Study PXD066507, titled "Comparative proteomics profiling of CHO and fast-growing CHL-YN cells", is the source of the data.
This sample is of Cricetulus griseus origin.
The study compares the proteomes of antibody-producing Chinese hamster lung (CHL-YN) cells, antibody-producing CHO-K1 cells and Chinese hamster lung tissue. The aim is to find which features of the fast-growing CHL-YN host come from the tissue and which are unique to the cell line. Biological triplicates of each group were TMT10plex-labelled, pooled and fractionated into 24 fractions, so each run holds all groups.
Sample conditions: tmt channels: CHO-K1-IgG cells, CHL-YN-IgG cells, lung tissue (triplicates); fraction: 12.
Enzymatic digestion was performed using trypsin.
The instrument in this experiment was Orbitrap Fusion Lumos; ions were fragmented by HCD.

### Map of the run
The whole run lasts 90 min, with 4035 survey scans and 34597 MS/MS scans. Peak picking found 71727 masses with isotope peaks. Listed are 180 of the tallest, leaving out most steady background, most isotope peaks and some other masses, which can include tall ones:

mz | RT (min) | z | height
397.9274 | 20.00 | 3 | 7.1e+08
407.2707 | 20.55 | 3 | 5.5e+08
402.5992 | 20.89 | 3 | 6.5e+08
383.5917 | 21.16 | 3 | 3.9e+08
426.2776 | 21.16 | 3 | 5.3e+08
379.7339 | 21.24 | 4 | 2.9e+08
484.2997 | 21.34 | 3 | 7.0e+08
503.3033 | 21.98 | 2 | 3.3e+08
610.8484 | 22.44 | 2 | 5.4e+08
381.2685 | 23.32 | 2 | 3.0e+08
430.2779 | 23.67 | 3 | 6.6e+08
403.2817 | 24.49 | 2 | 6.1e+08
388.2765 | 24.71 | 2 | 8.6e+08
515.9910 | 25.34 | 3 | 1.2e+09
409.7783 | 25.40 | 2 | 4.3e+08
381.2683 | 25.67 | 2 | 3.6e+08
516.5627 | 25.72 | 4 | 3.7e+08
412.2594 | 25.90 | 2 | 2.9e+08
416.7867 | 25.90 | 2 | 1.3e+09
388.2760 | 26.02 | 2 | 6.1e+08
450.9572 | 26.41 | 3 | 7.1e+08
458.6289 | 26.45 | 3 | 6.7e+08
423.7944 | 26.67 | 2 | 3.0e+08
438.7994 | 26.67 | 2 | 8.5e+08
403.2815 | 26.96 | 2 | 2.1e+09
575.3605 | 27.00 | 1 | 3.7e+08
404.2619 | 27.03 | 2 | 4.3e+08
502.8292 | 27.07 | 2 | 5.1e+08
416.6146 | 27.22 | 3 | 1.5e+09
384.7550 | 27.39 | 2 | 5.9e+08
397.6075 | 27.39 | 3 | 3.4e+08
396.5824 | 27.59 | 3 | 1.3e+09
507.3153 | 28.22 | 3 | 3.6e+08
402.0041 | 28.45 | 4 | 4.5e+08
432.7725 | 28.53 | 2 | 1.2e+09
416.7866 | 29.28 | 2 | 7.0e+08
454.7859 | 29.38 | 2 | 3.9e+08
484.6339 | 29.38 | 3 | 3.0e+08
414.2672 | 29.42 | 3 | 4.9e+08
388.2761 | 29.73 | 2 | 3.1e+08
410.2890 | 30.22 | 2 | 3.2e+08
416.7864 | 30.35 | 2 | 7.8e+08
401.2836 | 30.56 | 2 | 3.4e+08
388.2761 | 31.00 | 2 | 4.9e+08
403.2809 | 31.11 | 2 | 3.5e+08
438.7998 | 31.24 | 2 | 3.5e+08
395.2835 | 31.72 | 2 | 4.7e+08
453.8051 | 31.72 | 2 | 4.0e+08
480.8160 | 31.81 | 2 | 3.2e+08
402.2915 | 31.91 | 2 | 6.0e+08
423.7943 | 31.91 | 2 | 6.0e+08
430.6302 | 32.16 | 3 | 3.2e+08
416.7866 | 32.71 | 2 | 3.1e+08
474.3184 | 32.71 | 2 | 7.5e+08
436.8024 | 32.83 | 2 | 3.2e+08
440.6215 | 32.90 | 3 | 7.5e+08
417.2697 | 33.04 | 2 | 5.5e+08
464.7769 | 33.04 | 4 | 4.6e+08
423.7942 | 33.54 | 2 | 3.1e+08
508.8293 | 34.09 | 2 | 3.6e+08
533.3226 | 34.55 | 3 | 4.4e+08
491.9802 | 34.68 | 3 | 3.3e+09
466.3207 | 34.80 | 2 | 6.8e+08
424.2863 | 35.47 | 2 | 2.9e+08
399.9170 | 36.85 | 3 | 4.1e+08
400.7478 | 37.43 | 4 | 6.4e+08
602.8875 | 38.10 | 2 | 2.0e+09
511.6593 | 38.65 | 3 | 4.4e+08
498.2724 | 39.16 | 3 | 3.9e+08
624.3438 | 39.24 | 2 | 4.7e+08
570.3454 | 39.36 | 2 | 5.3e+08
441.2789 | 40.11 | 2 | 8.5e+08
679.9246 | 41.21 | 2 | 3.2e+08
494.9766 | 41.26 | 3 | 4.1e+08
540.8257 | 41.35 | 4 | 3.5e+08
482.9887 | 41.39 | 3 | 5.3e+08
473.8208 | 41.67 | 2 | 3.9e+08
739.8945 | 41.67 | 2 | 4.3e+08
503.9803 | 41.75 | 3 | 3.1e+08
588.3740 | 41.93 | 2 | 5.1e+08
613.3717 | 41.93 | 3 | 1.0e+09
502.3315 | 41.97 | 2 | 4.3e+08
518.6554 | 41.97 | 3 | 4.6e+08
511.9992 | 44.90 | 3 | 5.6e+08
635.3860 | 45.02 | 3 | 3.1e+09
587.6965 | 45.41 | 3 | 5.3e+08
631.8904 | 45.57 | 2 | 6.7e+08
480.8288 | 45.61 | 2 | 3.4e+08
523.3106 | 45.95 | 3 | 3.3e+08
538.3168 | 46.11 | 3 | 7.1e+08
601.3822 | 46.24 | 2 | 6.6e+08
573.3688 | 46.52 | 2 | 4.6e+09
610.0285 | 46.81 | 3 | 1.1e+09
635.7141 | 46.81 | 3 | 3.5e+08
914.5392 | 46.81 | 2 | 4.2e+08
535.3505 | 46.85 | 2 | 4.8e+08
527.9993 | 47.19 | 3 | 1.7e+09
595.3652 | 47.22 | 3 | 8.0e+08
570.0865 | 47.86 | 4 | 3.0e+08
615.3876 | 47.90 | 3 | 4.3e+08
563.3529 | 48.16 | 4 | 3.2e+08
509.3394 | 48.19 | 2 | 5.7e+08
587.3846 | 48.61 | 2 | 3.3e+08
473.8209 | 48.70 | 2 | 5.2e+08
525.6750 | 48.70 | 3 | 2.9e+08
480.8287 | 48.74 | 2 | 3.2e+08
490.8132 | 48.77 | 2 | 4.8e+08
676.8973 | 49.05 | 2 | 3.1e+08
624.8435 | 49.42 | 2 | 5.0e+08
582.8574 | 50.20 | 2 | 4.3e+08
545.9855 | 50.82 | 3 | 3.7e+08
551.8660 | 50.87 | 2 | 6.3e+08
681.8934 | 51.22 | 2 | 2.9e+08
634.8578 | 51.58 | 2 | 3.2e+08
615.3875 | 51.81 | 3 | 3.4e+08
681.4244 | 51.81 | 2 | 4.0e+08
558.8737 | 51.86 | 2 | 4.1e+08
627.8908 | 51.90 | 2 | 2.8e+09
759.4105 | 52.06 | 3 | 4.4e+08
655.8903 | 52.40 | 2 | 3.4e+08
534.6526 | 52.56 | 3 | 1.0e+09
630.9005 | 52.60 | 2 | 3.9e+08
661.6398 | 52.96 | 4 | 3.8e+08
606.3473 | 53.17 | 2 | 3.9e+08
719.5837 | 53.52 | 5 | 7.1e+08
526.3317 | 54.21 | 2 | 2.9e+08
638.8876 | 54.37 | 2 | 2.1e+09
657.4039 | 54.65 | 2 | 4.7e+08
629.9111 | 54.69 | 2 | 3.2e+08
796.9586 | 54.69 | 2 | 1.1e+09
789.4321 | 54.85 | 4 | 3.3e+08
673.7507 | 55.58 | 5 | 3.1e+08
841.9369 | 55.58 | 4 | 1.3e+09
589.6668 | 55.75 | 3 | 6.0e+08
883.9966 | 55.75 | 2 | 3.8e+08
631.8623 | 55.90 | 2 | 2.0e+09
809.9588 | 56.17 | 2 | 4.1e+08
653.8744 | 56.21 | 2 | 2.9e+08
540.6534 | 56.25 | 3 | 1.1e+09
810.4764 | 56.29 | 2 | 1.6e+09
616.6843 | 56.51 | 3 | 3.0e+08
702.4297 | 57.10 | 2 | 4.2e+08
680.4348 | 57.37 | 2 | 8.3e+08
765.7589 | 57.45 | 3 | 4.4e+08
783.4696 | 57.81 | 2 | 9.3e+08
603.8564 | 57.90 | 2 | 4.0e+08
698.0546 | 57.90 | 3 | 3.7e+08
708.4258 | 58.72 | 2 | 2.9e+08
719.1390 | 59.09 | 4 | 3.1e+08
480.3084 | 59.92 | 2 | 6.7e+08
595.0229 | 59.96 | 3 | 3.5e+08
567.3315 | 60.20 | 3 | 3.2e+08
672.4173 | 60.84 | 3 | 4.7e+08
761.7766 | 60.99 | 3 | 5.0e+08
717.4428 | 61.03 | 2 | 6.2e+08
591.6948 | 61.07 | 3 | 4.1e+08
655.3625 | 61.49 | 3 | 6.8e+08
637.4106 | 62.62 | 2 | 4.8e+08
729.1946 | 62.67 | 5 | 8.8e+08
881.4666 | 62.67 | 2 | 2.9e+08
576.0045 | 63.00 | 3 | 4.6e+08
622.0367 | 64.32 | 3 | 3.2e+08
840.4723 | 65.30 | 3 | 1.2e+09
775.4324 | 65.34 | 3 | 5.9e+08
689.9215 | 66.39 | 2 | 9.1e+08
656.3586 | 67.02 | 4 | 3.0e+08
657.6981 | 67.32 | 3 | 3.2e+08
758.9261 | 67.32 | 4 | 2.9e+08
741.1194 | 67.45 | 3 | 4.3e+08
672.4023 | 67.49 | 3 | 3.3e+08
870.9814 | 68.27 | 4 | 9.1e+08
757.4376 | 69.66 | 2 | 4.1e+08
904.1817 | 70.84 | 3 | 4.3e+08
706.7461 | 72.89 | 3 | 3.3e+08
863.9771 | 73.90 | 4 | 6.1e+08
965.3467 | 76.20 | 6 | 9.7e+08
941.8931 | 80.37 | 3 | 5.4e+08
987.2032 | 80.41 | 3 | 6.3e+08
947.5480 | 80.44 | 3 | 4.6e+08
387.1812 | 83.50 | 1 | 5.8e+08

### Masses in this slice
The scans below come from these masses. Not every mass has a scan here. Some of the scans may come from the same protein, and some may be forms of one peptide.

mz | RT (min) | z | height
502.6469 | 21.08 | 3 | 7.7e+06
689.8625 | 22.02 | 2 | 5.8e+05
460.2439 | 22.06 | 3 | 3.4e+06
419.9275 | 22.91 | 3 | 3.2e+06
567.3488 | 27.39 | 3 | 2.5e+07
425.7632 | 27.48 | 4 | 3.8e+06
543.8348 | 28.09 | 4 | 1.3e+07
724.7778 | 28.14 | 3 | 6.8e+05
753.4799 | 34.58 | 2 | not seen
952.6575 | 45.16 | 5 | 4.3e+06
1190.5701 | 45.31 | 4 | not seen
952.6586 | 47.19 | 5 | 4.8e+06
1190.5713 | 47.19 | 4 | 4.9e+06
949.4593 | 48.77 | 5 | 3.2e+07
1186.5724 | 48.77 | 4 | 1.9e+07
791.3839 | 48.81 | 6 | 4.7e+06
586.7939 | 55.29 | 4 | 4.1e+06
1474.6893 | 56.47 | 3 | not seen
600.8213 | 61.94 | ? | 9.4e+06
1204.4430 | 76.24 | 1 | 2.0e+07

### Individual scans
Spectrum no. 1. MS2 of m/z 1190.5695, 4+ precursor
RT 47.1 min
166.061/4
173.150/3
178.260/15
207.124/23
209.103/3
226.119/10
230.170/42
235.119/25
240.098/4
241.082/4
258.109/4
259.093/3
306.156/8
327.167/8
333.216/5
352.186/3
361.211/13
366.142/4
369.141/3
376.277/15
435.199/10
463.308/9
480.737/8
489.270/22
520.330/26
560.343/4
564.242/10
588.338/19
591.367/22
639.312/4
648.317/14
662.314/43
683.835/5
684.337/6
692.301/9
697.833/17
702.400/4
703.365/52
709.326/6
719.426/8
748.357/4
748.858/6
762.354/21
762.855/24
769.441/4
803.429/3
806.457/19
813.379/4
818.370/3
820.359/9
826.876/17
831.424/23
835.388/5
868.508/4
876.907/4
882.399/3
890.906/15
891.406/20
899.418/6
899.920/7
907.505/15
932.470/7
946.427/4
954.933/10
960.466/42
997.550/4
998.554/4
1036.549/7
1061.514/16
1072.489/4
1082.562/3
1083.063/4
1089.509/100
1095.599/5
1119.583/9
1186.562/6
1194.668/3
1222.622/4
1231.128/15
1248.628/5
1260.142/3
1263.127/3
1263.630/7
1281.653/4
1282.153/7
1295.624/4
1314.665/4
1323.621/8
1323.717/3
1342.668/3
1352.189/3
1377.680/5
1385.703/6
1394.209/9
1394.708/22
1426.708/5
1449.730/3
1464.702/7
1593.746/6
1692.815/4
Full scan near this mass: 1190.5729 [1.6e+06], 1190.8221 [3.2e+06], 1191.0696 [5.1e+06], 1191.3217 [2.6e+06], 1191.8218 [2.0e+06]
Interpreted peaks: 376.277 = y1, 463.308 = y2, 520.330 = y3, 591.367 = y4, 719.426 = y5, 806.457 = y6, 907.505 = y7, 1036.549 = y8, 1263.127 = y19++, 1377.680 = y21++, 361.211 = b1, 489.270 = b2, 588.338 = b3, 703.365 = b4, 831.424 = b5, 960.466 = b6, 1089.509 = b7, 1186.562 = b8, 1323.621 = b9, 662.314 = b9++, 697.833 = b10++, 762.354 = b11++, 826.876 = b12++, 890.906 = b13++, 954.933 = b14++, 702.400 = y5-NH3, 1119.583 = y9-CH4SO, 1248.628 = y10-CH4SO, 1464.702 = y12-CH4SO, 1593.746 = y13-CH4SO, 1692.815 = y14-CH4SO, 1231.128 = y19-CH4SO++, 1072.489 = b7-NH3, 882.399 = b13-NH3++, 946.427 = b14-NH3++, 333.216 = a1, 560.343 = a3, 803.429 = a5, 932.470 = a6, 1061.514 = a7, 1295.624 = a9, 207.124 = int PH-CO, 209.103 = int HA, 226.119 = int QP, 235.119 = int PH, 240.098 = int QE-H2O, 241.082 = int EE-H2O, 258.109 = int QE, 259.093 = int EE, 306.156 = int PHA, 327.167 = int PQT, 435.199 = int EPHA, 564.242 = int PHAEE, 692.301 = int PHAEEQ, 769.441 = int PAENK(+229.16), 868.508 = int PAENK(+229.16)V, 230.170 = cleaved tag, 762.855 = b11++ 13C, 891.406 = b13++ 13C, 1263.630 = y19++ 13C
Leading candidate: (+229.16)-MQVDQEEPHAEEQQPQTPAENK(+229.16)VESEEM(+15.99)ETSQAGSK(+229.16)
Estimated confidence: 99%
Close rivals: -
Protein: Heat shock 70 kDa protein 4 (Hspa4, A0A9J7JVZ4)

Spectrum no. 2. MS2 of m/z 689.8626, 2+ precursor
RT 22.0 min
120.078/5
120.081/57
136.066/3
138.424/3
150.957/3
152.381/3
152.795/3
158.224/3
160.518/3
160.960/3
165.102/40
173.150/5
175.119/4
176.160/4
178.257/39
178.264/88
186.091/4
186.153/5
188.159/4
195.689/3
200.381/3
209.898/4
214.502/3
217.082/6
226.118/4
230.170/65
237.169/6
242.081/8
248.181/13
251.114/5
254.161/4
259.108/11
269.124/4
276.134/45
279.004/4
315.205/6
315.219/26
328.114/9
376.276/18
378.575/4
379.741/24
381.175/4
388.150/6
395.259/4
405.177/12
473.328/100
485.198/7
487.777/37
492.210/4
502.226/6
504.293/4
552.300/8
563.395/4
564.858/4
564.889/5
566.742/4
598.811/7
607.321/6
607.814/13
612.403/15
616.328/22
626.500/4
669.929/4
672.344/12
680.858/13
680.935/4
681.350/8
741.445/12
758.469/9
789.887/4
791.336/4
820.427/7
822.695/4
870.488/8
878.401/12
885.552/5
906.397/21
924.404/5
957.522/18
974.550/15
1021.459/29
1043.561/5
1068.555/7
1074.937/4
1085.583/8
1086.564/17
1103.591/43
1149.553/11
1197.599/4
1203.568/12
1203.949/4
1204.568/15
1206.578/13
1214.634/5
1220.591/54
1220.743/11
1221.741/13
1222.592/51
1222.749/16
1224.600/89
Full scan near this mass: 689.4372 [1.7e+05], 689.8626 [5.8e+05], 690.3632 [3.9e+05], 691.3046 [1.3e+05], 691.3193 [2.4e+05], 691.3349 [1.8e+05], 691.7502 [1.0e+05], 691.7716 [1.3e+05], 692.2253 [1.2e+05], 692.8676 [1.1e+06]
Interpreted peaks: 376.276 = y1, 473.328 = y2, 758.469 = y4, 379.741 = y4++, 974.550 = y6, 487.777 = y6++, 1103.591 = y7, 552.300 = y7++, 616.328 = y8++, 276.134 = b2, 405.177 = b3, 492.210 = b4, 906.397 = b7, 502.226 = b8++, 612.403 = y3-NH3, 741.445 = y4-NH3, 870.488 = y5-NH3, 957.522 = y6-NH3, 1085.583 = y7-H2O, 1086.564 = y7-NH3, 607.321 = y8-H2O++, 607.814 = y8-NH3++, 259.108 = b2-NH3, 388.150 = b3-NH3, 878.401 = a7, 680.858 = prec-H2O++, 681.350 = prec-NH3++, 217.082 = int ES, 254.161 = int RP, 120.081 = imm F, 230.170 = cleaved tag
Leading candidate: FQESEERPK(+229.16)
Estimated confidence: 99%
Close rivals: -
Protein: Heat shock 70 kDa protein 4 (Hspa4, A0A9J7JVZ4)

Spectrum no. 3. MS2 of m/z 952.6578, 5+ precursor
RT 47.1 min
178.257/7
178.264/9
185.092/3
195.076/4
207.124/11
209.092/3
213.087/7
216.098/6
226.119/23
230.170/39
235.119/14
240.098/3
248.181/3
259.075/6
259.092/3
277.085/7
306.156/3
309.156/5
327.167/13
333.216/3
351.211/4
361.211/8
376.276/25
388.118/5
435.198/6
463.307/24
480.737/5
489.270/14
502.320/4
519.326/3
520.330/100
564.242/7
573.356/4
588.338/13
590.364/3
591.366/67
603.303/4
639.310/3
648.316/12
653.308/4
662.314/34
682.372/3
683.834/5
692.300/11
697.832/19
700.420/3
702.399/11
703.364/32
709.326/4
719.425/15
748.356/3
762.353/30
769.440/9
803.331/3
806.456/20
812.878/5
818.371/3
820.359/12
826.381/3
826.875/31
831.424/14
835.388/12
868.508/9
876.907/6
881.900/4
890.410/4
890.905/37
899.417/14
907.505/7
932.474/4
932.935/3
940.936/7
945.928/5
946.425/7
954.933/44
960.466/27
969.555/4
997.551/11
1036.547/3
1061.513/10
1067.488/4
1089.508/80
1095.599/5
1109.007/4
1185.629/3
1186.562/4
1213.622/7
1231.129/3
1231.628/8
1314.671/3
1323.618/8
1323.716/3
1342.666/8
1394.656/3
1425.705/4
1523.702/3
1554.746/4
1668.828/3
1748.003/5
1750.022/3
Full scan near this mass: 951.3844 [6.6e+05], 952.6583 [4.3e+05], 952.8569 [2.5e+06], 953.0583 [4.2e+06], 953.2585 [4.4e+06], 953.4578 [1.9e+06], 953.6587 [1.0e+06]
Same neutral mass as scan 1, at another charge and at about the same time. Shared peaks include scan 1's y1, y2, y3, y4, y5, y6, y7 and y8.
Interpreted peaks: 376.276 = y1, 463.307 = y2, 520.330 = y3, 591.366 = y4, 719.425 = y5, 806.456 = y6, 907.505 = y7, 1036.547 = y8, 361.211 = b1, 489.270 = b2, 588.338 = b3, 703.364 = b4, 831.424 = b5, 960.466 = b6, 1089.508 = b7, 1186.562 = b8, 1323.618 = b9, 662.314 = b9++, 1394.656 = b10, 697.832 = b10++, 1523.702 = b11, 762.353 = b11++, 826.875 = b12++, 890.905 = b13++, 954.933 = b14++, 1067.488 = b16++, 502.320 = y3-H2O, 573.356 = y4-H2O, 702.399 = y5-NH3, 351.211 = y5-H2O++, 653.308 = b9-H2O++, 881.900 = b13-H2O++, 945.928 = b14-H2O++, 946.425 = b14-NH3++, 1109.007 = b17-H2O++, 333.216 = a1, 932.474 = a6, 1061.513 = a7, 207.124 = int PH-CO, 216.098 = int SQ, 226.119 = int QP, 235.119 = int PH, 259.075 = int EM(+15.99)-H2O, 259.092 = int EE, 277.085 = int EM(+15.99), 306.156 = int PHA, 309.156 = int PQT-H2O, 327.167 = int PQT, 435.198 = int EPHA, 564.242 = int PHAEE, 692.300 = int PHAEEQ, 700.420 = int ENK(+229.16)V, 769.440 = int PAENK(+229.16), 868.508 = int PAENK(+229.16)V, 230.170 = cleaved tag
Leading candidate: (+229.16)-MQVDQEEPHAEEQQPQTPAENK(+229.16)VESEEM(+15.99)ETSQAGSK(+229.16)
Estimated confidence: 99%
Close rivals: -
Protein: Heat shock 70 kDa protein 4 (Hspa4, A0A9J7JVZ4)

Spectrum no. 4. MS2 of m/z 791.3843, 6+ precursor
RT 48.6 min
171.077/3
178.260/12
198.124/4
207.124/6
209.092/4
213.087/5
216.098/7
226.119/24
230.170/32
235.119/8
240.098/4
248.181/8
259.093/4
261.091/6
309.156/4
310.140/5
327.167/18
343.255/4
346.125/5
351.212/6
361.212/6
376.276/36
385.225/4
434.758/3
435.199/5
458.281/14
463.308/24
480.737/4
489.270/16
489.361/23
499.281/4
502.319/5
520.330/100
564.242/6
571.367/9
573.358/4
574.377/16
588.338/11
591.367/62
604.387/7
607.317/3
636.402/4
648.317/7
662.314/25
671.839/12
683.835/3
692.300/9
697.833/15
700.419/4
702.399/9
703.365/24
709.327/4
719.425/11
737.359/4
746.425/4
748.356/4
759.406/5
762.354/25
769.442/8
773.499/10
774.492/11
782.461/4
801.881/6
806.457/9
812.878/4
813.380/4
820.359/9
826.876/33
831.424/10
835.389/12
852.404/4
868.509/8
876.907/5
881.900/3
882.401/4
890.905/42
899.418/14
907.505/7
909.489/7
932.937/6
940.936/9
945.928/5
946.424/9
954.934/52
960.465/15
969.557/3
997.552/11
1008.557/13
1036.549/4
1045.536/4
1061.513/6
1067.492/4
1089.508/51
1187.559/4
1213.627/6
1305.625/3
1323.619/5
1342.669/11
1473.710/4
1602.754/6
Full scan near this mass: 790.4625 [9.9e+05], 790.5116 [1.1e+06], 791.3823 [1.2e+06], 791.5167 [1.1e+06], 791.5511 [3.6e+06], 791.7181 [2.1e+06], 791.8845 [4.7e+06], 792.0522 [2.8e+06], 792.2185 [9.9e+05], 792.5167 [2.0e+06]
Compared with scan 1, this peptide measures about 15.99 Da lighter. Recurring here: that scan's y1, y2, y3, y4, y5, y6, y7 and y8.
Interpreted peaks: 376.276 = y1, 463.308 = y2, 520.330 = y3, 591.367 = y4, 719.425 = y5, 806.457 = y6, 907.505 = y7, 1036.549 = y8, 361.212 = b1, 489.270 = b2, 588.338 = b3, 703.365 = b4, 831.424 = b5, 960.465 = b6, 1089.508 = b7, 1323.619 = b9, 662.314 = b9++, 697.833 = b10++, 762.354 = b11++, 826.876 = b12++, 890.905 = b13++, 954.934 = b14++, 1067.492 = b16++, 502.319 = y3-H2O, 573.358 = y4-H2O, 702.399 = y5-NH3, 351.212 = y5-H2O++, 881.900 = b13-H2O++, 945.928 = b14-H2O++, 946.424 = b14-NH3++, 1061.513 = a7, 198.124 = int QP-CO, 207.124 = int PH-CO, 216.098 = int SQ, 226.119 = int QP, 235.119 = int PH, 259.093 = int EE, 261.091 = int EM, 309.156 = int PQT-H2O, 327.167 = int PQT, 346.125 = int ESE, 435.199 = int EPHA, 564.242 = int PHAEE, 692.300 = int PHAEEQ, 700.419 = int ENK(+229.16)V, 769.442 = int PAENK(+229.16), 868.509 = int PAENK(+229.16)V, 230.170 = cleaved tag, 882.401 = b13-H2O++ 13C
Leading candidate: (+229.16)-MQVDQEEPHAEEQQPQTPAENK(+229.16)VESEEMETSQAGSK(+229.16)
Estimated confidence: 99%
Close rivals: -
Protein: Heat shock 70 kDa protein 4 (Hspa4, A0A9J7JVZ4)

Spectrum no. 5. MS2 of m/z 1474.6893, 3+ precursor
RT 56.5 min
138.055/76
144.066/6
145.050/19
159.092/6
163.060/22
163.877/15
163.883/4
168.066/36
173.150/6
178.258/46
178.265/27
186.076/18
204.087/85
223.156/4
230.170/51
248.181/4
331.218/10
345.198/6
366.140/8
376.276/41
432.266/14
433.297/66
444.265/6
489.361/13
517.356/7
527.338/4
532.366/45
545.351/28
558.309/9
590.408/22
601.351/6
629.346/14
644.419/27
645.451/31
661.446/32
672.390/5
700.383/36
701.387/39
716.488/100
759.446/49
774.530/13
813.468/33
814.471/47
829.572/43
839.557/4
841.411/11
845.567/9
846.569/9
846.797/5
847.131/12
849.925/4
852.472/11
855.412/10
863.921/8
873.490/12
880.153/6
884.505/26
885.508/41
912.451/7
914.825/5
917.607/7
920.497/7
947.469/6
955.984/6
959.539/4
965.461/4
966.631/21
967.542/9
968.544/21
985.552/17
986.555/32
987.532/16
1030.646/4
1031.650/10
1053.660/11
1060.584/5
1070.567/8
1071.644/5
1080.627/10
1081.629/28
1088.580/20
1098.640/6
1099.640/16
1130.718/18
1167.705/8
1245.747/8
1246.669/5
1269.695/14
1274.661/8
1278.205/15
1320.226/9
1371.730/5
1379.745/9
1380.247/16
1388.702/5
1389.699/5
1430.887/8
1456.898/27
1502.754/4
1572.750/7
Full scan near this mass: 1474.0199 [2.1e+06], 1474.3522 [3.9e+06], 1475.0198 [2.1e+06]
Interpreted peaks: none made
Leading candidate: not identified

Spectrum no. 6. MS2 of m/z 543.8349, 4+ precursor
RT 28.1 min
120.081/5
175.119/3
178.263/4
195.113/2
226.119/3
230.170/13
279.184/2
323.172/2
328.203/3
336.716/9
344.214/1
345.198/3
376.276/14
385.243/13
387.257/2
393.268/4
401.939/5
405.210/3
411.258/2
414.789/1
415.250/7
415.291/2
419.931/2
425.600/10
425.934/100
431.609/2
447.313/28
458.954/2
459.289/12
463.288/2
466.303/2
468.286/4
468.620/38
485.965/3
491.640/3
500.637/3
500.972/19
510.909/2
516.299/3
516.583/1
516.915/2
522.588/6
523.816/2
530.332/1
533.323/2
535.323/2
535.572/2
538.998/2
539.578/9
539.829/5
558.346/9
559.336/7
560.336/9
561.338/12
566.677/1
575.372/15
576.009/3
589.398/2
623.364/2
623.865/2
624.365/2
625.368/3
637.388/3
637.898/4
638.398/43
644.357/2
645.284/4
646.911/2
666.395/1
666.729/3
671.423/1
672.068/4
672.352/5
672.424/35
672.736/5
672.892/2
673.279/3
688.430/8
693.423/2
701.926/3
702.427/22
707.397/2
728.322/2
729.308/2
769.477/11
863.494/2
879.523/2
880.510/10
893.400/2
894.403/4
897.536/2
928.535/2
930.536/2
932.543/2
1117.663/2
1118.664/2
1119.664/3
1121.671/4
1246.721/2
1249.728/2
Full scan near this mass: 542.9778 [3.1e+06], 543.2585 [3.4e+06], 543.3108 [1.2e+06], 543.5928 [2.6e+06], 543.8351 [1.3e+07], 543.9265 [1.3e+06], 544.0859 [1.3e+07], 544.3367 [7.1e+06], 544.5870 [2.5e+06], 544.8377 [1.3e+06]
Interpreted peaks: 376.276 = y1, 447.313 = y2, 575.372 = y3, 672.424 = y4, 336.716 = y4++, 769.477 = y5, 385.243 = y5++, 897.536 = y6, 345.198 = b1, 638.398 = b5++, 425.934 = b5+++, 702.427 = b6++, 468.620 = b6+++, 500.972 = b7+++, 533.323 = b8+++, 576.009 = b9+++, 558.346 = y3-NH3, 328.203 = y4-NH3++, 880.510 = y6-NH3, 693.423 = b6-H2O++, 539.578 = prec-NH3++++, 195.113 = int PP, 226.119 = int QP, 323.172 = int QPP, 230.170 = cleaved tag, 539.829 = prec-NH3++++ 13C
Leading candidate: (+229.16)-DK(+229.16)K(+229.16)TDQPPQAK(+229.16)
Estimated confidence: 99%
Close rivals: -
Protein: Heat shock 70 kDa protein 4 (Hspa4, A0A9J7JVZ4)

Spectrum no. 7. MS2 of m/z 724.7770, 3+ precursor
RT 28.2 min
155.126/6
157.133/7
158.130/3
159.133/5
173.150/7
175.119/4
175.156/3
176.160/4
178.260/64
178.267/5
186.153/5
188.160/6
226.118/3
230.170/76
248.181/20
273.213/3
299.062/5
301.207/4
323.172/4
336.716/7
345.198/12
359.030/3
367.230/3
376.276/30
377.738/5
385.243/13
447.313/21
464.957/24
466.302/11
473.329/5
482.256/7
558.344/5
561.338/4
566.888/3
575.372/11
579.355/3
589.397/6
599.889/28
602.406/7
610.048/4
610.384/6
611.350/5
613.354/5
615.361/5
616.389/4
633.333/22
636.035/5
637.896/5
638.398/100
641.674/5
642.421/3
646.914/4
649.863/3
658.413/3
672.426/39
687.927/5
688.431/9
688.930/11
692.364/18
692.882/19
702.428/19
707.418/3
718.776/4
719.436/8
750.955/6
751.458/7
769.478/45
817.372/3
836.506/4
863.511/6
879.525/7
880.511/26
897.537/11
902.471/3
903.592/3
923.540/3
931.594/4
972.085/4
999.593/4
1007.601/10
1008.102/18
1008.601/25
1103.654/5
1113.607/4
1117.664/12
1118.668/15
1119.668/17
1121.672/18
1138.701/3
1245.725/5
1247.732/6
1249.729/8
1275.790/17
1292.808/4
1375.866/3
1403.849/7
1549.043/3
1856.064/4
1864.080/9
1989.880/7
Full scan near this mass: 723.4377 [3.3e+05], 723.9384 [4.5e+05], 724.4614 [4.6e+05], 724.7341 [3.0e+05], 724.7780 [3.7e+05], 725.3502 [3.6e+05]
The same neutral mass as scan 6, at another charge and at about the same time. Shared peaks include that scan's y1, y2, y3, y4, y4++, y5, y5++ and y6.
Interpreted peaks: 376.276 = y1, 447.313 = y2, 575.372 = y3, 672.426 = y4, 336.716 = y4++, 769.478 = y5, 385.243 = y5++, 897.537 = y6, 1113.607 = y8, 610.048 = y10+++, 345.198 = b1, 1275.790 = b5, 638.398 = b5++, 1403.849 = b6, 702.428 = b6++, 750.955 = b7++, 863.511 = b9++, 558.344 = y3-NH3, 880.511 = y6-NH3, 718.776 = prec-H2O+++, 323.172 = int QPP, 931.594 = int K(+229.16)K(+229.16)TD, 230.170 = cleaved tag, 610.384 = y10+++ 13C, 751.458 = b7++ 13C
Leading candidate: (+229.16)-DK(+229.16)K(+229.16)TDQPPQAK(+229.16)
Estimated confidence: 99%
Close rivals: -
Protein: Heat shock 70 kDa protein 4 (Hspa4, A0A9J7JVZ4)

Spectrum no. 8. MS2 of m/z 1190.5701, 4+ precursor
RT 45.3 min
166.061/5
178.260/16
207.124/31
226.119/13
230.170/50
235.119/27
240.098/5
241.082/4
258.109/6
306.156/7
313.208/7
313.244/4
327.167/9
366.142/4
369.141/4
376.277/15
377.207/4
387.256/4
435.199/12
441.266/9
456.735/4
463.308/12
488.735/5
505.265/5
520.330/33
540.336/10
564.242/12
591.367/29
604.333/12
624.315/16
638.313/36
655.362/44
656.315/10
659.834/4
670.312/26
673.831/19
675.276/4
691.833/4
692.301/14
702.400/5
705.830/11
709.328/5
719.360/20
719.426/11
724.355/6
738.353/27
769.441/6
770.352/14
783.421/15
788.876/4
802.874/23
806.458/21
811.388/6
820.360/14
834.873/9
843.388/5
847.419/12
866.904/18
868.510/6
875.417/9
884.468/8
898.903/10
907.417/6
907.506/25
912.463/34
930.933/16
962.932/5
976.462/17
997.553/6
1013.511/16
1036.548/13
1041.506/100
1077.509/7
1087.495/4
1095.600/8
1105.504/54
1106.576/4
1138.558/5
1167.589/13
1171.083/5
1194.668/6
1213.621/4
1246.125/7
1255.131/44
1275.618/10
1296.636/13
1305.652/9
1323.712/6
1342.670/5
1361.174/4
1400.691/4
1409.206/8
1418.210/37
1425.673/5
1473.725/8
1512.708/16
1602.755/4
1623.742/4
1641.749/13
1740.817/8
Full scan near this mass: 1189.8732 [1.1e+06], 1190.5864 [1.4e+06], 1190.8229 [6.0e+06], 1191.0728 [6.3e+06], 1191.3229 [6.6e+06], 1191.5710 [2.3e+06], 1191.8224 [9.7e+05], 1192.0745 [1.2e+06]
Same neutral mass as scan 3, in a different charge state, but 2 min earlier. A modification may sit on another residue here, which would move the fragments between the two sites. Shared peaks include that scan's y1, y2, y3, y4, y5, y6, y7 and y8.
Interpreted peaks: 376.277 = y1, 463.308 = y2, 520.330 = y3, 591.367 = y4, 719.426 = y5, 806.458 = y6, 907.506 = y7, 1036.548 = y8, 1167.589 = y9, 1296.636 = y10, 1425.673 = y11, 1512.708 = y12, 1641.749 = y13, 1740.817 = y14, 1171.083 = y17++, 1255.131 = y19++, 1305.652 = y20++, 1418.210 = y22++, 377.207 = b1, 505.265 = b2, 604.333 = b3, 719.360 = b4, 847.419 = b5, 976.462 = b6, 1105.504 = b7, 670.312 = b9++, 705.830 = b10++, 770.352 = b11++, 834.873 = b12++, 898.903 = b13++, 962.932 = b14++, 702.400 = y5-NH3, 1623.742 = y13-H2O, 1246.125 = y19-H2O++, 1361.174 = y21-NH3++, 1409.206 = y22-H2O++, 1473.725 = y23-NH3++, 441.266 = b2-CH4SO, 540.336 = b3-CH4SO, 655.362 = b4-CH4SO, 783.421 = b5-CH4SO, 912.463 = b6-CH4SO, 1041.506 = b7-CH4SO, 1087.495 = b7-H2O, 1138.558 = b8-CH4SO, 1275.618 = b9-CH4SO, 1077.509 = a7, 207.124 = int PH-CO, 226.119 = int QP, 235.119 = int PH, 240.098 = int QE-H2O, 258.109 = int QE, 306.156 = int PHA, 327.167 = int PQT, 435.199 = int EPHA, 564.242 = int PHAEE, 692.301 = int PHAEEQ, 769.441 = int PAENK(+229.16), 868.510 = int PAENK(+229.16)V, 230.170 = cleaved tag
Leading candidate: (+229.16)-M(+15.99)QVDQEEPHAEEQQPQTPAENK(+229.16)VESEEMETSQAGSK(+229.16)
Estimated confidence: 99%
Close rivals: -
Protein: Heat shock 70 kDa protein 4 (Hspa4, A0A9J7JVZ4)

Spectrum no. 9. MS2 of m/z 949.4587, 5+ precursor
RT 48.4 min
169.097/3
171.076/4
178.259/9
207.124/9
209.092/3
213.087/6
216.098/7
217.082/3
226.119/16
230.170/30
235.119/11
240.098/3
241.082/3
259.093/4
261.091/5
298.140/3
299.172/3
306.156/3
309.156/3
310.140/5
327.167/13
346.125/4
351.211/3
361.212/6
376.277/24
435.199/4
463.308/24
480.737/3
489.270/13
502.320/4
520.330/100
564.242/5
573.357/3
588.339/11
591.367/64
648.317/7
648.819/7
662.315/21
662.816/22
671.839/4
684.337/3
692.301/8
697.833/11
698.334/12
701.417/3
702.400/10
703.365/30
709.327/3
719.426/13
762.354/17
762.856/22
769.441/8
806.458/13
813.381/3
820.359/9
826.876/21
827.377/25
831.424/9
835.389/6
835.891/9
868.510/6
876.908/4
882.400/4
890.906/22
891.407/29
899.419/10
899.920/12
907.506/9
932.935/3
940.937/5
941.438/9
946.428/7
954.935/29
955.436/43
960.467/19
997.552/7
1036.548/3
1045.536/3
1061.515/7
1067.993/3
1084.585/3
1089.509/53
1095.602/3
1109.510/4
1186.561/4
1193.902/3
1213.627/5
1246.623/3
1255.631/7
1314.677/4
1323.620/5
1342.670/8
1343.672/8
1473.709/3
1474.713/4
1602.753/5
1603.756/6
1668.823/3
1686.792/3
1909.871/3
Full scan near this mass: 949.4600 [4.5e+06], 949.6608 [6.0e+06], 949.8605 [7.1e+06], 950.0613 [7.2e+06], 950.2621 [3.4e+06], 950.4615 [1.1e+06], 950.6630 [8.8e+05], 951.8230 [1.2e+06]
Same neutral mass as scan 4, at another charge and at about the same time. Recurring here: scan 4's y1, y2, y3, y4, y5, y6, y7 and y8.
Interpreted peaks: 376.277 = y1, 463.308 = y2, 520.330 = y3, 591.367 = y4, 719.426 = y5, 806.458 = y6, 907.506 = y7, 1036.548 = y8, 648.819 = y10++, 361.212 = b1, 489.270 = b2, 588.339 = b3, 703.365 = b4, 831.424 = b5, 960.467 = b6, 1089.509 = b7, 1186.561 = b8, 1323.620 = b9, 662.315 = b9++, 697.833 = b10++, 762.354 = b11++, 826.876 = b12++, 890.906 = b13++, 954.935 = b14++, 502.320 = y3-H2O, 573.357 = y4-H2O, 701.417 = y5-H2O, 702.400 = y5-NH3, 351.211 = y5-H2O++, 1246.623 = y19-NH3++, 882.400 = b13-NH3++, 946.428 = b14-NH3++, 1109.510 = b17-NH3++, 1909.871 = b29-H2O++, 1061.515 = a7, 169.097 = int PA, 207.124 = int PH-CO, 216.098 = int SQ, 217.082 = int ES, 226.119 = int QP, 235.119 = int PH, 241.082 = int EE-H2O, 259.093 = int EE, 261.091 = int EM, 298.140 = int PAE, 306.156 = int PHA, 309.156 = int PQT-H2O, 327.167 = int PQT, 346.125 = int ESE, 435.199 = int EPHA, 564.242 = int PHAEE, 692.301 = int PHAEEQ, 769.441 = int PAENK(+229.16), 868.510 = int PAENK(+229.16)V, 230.170 = cleaved tag, 662.816 = b9++ 13C, 698.334 = b10++ 13C, 762.856 = b11++ 13C, 827.377 = b12++ 13C, 891.407 = b13++ 13C, 955.436 = b14++ 13C
Leading candidate: (+229.16)-MQVDQEEPHAEEQQPQTPAENK(+229.16)VESEEMETSQAGSK(+229.16)
Estimated confidence: 99%
Close rivals: -
Protein: Heat shock 70 kDa protein 4 (Hspa4, A0A9J7JVZ4)

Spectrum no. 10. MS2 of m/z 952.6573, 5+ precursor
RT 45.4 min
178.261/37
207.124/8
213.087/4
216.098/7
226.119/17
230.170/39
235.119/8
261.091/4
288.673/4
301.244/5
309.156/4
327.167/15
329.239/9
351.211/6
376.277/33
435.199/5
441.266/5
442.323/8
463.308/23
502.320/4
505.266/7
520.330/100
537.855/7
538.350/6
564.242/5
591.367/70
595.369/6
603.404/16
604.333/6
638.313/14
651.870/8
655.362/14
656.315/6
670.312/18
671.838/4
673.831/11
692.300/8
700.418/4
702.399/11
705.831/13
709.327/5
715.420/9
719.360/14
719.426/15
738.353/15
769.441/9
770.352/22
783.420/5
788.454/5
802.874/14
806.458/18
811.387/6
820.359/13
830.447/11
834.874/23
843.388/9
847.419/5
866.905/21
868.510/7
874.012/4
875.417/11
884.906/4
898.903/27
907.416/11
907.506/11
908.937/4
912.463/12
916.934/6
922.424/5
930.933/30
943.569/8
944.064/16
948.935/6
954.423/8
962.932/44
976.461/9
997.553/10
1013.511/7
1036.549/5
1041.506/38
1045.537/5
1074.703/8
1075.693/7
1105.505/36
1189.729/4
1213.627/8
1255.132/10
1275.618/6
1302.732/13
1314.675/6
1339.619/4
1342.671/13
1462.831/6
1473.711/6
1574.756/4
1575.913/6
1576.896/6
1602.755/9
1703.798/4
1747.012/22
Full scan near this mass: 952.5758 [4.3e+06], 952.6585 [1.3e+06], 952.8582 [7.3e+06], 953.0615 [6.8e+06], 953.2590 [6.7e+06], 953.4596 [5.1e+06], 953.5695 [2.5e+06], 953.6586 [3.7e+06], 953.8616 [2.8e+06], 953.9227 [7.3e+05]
Same neutral mass as scan 8, in a different charge state and at about the same time. Shared peaks include that scan's y2, y3, y4, y5, y6, y7, y8 and y19++.
Interpreted peaks: 376.277 = y1, 463.308 = y2, 520.330 = y3, 591.367 = y4, 719.426 = y5, 806.458 = y6, 907.506 = y7, 1036.549 = y8, 1255.132 = y19++, 505.266 = b2, 604.333 = b3, 719.360 = b4, 847.419 = b5, 976.461 = b6, 1105.505 = b7, 1339.619 = b9, 670.312 = b9++, 705.831 = b10++, 770.352 = b11++, 834.874 = b12++, 898.903 = b13++, 962.932 = b14++, 502.320 = y3-H2O, 702.399 = y5-NH3, 351.211 = y5-H2O++, 788.454 = y6-H2O, 441.266 = b2-CH4SO, 655.362 = b4-CH4SO, 783.420 = b5-CH4SO, 912.463 = b6-CH4SO, 1041.506 = b7-CH4SO, 1275.618 = b9-CH4SO, 954.423 = b14-NH3++, 207.124 = int PH-CO, 216.098 = int SQ, 226.119 = int QP, 235.119 = int PH, 261.091 = int EM, 309.156 = int PQT-H2O, 327.167 = int PQT, 435.199 = int EPHA, 564.242 = int PHAEE, 692.300 = int PHAEEQ, 700.418 = int ENK(+229.16)V, 769.441 = int PAENK(+229.16), 868.510 = int PAENK(+229.16)V, 230.170 = cleaved tag
Leading candidate: (+229.16)-M(+15.99)QVDQEEPHAEEQQPQTPAENK(+229.16)VESEEMETSQAGSK(+229.16)
Estimated confidence: 99%
Close rivals: -
Protein: Heat shock 70 kDa protein 4 (Hspa4, A0A9J7JVZ4)
Apparently also in the isolation window: (+229.16)-VLSADDK(+229.16)NNIK(+229.16)/2 at m/z 952.58, with 442.323 = b2, 603.404 = y3, 715.420 = b5, 830.447 = b6, 1074.703 = y5, 1189.729 = y6, 1462.831 = y9, 1575.913 = y10

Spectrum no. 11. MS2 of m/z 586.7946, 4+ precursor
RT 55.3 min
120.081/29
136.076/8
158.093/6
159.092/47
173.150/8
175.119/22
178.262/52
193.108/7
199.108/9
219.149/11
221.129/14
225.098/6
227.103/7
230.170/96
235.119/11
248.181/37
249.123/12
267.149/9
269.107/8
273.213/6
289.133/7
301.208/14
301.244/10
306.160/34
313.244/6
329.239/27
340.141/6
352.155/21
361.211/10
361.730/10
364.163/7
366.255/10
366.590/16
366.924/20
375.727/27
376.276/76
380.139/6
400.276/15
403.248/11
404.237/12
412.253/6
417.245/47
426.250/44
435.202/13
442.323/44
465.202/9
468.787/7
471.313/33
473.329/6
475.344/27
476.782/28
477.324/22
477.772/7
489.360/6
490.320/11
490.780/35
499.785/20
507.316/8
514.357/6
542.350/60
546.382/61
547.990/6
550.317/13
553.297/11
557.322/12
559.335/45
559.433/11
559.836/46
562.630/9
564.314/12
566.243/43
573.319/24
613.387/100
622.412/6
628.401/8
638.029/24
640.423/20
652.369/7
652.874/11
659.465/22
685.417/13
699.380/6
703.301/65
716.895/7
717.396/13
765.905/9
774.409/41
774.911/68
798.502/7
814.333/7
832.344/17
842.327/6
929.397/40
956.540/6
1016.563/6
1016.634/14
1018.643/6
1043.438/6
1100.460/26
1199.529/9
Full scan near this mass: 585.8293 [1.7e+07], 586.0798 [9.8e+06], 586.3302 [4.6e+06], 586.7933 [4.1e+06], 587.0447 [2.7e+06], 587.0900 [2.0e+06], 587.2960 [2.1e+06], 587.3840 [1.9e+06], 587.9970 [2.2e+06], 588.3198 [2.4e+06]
Interpreted peaks: 175.119 = y1, 306.160 = y2, 435.202 = y3, 566.243 = y4, 703.301 = y5, 352.155 = y5++, 832.344 = y6, 929.397 = y7, 465.202 = y7++, 1043.438 = y8, 1100.460 = y9, 1199.529 = y10, 301.208 = b1, 400.276 = b2, 471.313 = b3, 542.350 = b4, 613.387 = b5, 375.727 = b6++, 426.250 = b7++, 499.785 = b8++, 573.319 = b9++, 158.093 = y1-NH3, 289.133 = y2-NH3, 814.333 = y6-H2O, 417.245 = b7-H2O++, 490.780 = b8-H2O++, 564.314 = b9-H2O++, 699.380 = b12-H2O++, 273.213 = a1, 514.357 = a4, 364.163 = int PEH, 120.081 = imm F, 230.170 = cleaved tag
Leading candidate: (+229.16)-AVAAAHTFFVGNPEHMEMR
Estimated confidence: 99%
Close rivals: -
Protein: procollagen-proline 3-dioxygenase (P3h1, A0A9J7FC26)

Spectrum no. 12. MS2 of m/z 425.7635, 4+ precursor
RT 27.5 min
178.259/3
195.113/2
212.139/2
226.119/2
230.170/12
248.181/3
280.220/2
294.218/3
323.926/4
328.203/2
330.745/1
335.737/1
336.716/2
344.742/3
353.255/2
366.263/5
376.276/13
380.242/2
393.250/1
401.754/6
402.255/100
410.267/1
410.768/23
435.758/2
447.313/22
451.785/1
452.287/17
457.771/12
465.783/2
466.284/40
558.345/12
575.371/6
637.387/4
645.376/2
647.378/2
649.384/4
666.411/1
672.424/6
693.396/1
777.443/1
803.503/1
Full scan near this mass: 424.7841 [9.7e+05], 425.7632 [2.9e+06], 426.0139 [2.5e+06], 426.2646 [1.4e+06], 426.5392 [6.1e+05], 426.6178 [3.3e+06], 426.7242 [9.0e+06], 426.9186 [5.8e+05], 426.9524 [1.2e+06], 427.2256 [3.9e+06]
Compared with scan 7, this peptide measures about 472.28 Da lighter. The peaks in common include scan 7's y1, y2, y3, y4 and y4++. Shifted by that mass, divided by the ion's charge: that scan's b5 to 803.503 (b3 here), b5++ to 402.255 (b3++ here), b6++ to 466.284 (b4++ here).
Interpreted peaks: 376.276 = y1, 447.313 = y2, 575.371 = y3, 672.424 = y4, 336.716 = y4++, 294.218 = b1++, 344.742 = b2++, 803.503 = b3, 402.255 = b3++, 466.284 = b4++, 558.345 = y3-NH3, 328.203 = y4-NH3++, 335.737 = b2-H2O++, 393.250 = b3-H2O++, 457.771 = b4-NH3++, 195.113 = int PP, 226.119 = int QP, 230.170 = cleaved tag
Leading candidate: (+229.16)-K(+229.16)TDQPPQAK(+229.16)
Estimated confidence: 99%
Close rivals: -
Protein: Heat shock 70 kDa protein 4 (Hspa4, A0A9J7JVZ4)

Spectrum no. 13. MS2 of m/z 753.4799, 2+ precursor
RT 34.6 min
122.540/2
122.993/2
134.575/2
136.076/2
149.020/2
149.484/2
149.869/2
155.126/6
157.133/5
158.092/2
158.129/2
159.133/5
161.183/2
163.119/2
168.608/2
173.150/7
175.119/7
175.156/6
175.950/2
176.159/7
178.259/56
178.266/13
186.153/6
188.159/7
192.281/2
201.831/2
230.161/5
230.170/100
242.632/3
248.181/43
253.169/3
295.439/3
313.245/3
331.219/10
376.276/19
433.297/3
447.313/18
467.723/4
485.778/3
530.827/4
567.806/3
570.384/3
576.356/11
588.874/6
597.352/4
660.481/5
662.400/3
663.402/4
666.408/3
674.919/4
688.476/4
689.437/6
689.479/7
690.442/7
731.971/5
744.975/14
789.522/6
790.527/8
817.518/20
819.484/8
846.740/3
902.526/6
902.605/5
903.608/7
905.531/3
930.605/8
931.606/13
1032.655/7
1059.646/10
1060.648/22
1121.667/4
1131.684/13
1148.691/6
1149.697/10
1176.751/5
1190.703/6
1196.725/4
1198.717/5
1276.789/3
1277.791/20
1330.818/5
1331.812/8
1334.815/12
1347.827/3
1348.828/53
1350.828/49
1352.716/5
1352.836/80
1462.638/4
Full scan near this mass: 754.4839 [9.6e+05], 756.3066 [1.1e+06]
Interpreted peaks: 376.276 = y1, 447.313 = y2, 576.356 = y3, 689.437 = y4, 331.219 = b1, 688.476 = b2, 817.518 = b3, 930.605 = b4, 1059.646 = b5, 660.481 = a2, 789.522 = a3, 902.605 = a4, 230.170 = cleaved tag
Leading candidate: (+229.16)-TK(+229.16)EIEAK(+229.16)
Estimated confidence: 90%
Close rivals: -
Protein: Heat shock 70 kDa protein 4 (Hspa4, A0A9J7JVZ4)

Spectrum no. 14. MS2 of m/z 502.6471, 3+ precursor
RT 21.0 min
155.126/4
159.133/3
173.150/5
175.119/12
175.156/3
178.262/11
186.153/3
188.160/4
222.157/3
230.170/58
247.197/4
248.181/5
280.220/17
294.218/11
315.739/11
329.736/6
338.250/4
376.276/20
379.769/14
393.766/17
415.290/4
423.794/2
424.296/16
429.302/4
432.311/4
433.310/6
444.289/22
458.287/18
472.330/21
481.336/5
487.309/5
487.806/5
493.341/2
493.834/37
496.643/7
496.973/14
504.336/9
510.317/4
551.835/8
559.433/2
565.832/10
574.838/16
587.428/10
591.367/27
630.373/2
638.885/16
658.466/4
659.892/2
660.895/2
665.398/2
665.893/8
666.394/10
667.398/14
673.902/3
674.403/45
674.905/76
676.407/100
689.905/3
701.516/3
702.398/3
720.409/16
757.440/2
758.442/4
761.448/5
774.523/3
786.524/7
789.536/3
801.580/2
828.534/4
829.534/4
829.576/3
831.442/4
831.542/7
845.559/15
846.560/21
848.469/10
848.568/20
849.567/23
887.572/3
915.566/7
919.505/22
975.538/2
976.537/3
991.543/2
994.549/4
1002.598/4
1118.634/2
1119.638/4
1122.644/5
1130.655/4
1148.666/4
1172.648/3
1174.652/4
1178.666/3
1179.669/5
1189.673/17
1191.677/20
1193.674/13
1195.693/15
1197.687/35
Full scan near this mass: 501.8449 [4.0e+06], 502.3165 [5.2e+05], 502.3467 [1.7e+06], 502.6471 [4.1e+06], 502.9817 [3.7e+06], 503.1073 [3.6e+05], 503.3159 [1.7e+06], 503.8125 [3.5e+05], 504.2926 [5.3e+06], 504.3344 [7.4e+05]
Interpreted peaks: 376.276 = y1, 504.336 = y2, 591.367 = y3, 720.409 = y4, 848.469 = y5, 919.505 = y6, 587.428 = b1, 294.218 = b1++, 658.466 = b2, 329.736 = b2++, 786.524 = b3, 393.766 = b3++, 915.566 = b4, 458.287 = b4++, 1002.598 = b5, 1130.655 = b6, 565.832 = b6++, 487.309 = y2-NH3, 702.398 = y4-H2O, 831.442 = y5-NH3, 559.433 = a1, 887.572 = a4, 496.643 = prec-H2O+++, 496.973 = prec-NH3+++, 230.170 = cleaved tag
Leading candidate: (+229.16)-K(+229.16)AQESQK(+229.16)
Estimated confidence: 99%
Close rivals: -
Protein: E3 ubiquitin protein ligase (Rnf40, G3I9T8)

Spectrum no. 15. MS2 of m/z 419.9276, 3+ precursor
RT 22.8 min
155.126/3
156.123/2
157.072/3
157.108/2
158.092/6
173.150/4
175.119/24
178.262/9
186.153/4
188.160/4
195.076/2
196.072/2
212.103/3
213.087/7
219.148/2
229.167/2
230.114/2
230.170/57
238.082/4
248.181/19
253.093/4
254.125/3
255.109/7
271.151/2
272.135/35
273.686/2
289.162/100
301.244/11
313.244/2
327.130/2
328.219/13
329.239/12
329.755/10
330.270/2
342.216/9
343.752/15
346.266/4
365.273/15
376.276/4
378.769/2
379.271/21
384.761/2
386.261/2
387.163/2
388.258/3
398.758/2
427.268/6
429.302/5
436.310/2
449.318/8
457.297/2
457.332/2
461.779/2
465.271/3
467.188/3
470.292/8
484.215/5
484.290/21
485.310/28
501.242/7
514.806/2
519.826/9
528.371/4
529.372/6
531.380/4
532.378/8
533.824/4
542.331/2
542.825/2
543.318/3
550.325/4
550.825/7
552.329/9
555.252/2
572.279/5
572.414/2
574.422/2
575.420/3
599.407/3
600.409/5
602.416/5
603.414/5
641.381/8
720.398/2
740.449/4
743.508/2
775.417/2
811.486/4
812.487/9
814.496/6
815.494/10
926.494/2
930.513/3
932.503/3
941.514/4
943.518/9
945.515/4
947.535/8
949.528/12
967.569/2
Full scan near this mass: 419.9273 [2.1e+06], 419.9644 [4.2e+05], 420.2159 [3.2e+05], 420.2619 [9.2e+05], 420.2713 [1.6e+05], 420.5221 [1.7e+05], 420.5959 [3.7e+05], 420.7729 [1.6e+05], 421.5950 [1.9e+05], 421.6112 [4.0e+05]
Interpreted peaks: 175.119 = y1, 289.162 = y2, 501.242 = y4, 572.279 = y5, 465.271 = y6++, 329.239 = b1, 343.752 = b2++, 379.271 = b3++, 485.310 = b5++, 542.331 = b6++, 157.108 = y1-H2O, 158.092 = y1-NH3, 271.151 = y2-H2O, 272.135 = y2-NH3, 387.163 = y3-NH3, 484.215 = y4-NH3, 555.252 = y5-NH3, 533.824 = b6-NH3++, 301.244 = a1, 327.130 = int PDN, 641.381 = int K(+229.16)APD, 230.170 = cleaved tag
Leading candidate: (+229.16)-VK(+229.16)APDNR
Estimated confidence: 99%
Close rivals: -
Protein: Dolichyl-diphosphooligosaccharide--protein glycosyltransferase subunit STT3B (A0A8C2QNK8)

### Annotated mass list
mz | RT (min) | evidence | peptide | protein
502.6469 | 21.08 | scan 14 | (+229.16)-K(+229.16)AQESQK(+229.16) | Rnf40
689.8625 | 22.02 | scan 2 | FQESEERPK(+229.16) | Hspa4
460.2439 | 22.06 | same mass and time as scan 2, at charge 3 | FQESEERPK(+229.16) | Hspa4
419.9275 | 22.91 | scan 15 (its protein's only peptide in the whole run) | (+229.16)-VK(+229.16)APDNR | Dolichyl-diphosphooligosaccharide--protein glycosyltransferase subunit STT3B (A0A8C2QNK8) (rests on one peptide)
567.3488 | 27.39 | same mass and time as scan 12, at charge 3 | (+229.16)-K(+229.16)TDQPPQAK(+229.16) | Hspa4
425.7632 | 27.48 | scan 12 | (+229.16)-K(+229.16)TDQPPQAK(+229.16) | Hspa4
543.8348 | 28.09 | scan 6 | (+229.16)-DK(+229.16)K(+229.16)TDQPPQAK(+229.16) | Hspa4
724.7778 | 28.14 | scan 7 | (+229.16)-DK(+229.16)K(+229.16)TDQPPQAK(+229.16) | Hspa4
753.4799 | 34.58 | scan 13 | (+229.16)-TK(+229.16)EIEAK(+229.16) | Hspa4
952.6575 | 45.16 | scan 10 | (+229.16)-M(+15.99)QVDQEEPHAEEQQPQTPAENK(+229.16)VESEEMETSQAGSK(+229.16) | Hspa4
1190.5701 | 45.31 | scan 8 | (+229.16)-M(+15.99)QVDQEEPHAEEQQPQTPAENK(+229.16)VESEEMETSQAGSK(+229.16) | Hspa4
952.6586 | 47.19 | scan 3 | (+229.16)-MQVDQEEPHAEEQQPQTPAENK(+229.16)VESEEM(+15.99)ETSQAGSK(+229.16) | Hspa4
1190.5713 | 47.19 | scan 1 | (+229.16)-MQVDQEEPHAEEQQPQTPAENK(+229.16)VESEEM(+15.99)ETSQAGSK(+229.16) | Hspa4
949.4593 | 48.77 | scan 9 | (+229.16)-MQVDQEEPHAEEQQPQTPAENK(+229.16)VESEEMETSQAGSK(+229.16) | Hspa4
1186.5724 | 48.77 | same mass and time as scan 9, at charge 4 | (+229.16)-MQVDQEEPHAEEQQPQTPAENK(+229.16)VESEEMETSQAGSK(+229.16) | Hspa4
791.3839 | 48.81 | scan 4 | (+229.16)-MQVDQEEPHAEEQQPQTPAENK(+229.16)VESEEMETSQAGSK(+229.16) | Hspa4
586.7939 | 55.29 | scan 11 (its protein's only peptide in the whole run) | (+229.16)-AVAAAHTFFVGNPEHMEMR | P3h1 (rests on one peptide)
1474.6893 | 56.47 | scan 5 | unlabelled | -
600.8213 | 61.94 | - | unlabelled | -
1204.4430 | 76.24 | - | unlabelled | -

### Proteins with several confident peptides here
- Scans 1, 2, 3, 4, 6, 7, 8, 9, 10, 12 and 13: 5 peptides of Heat shock 70 kDa protein 4 (Hspa4, A0A9J7JVZ4). These scans cover residues 522-568, 689-697 and 765-771 of its 840 residues.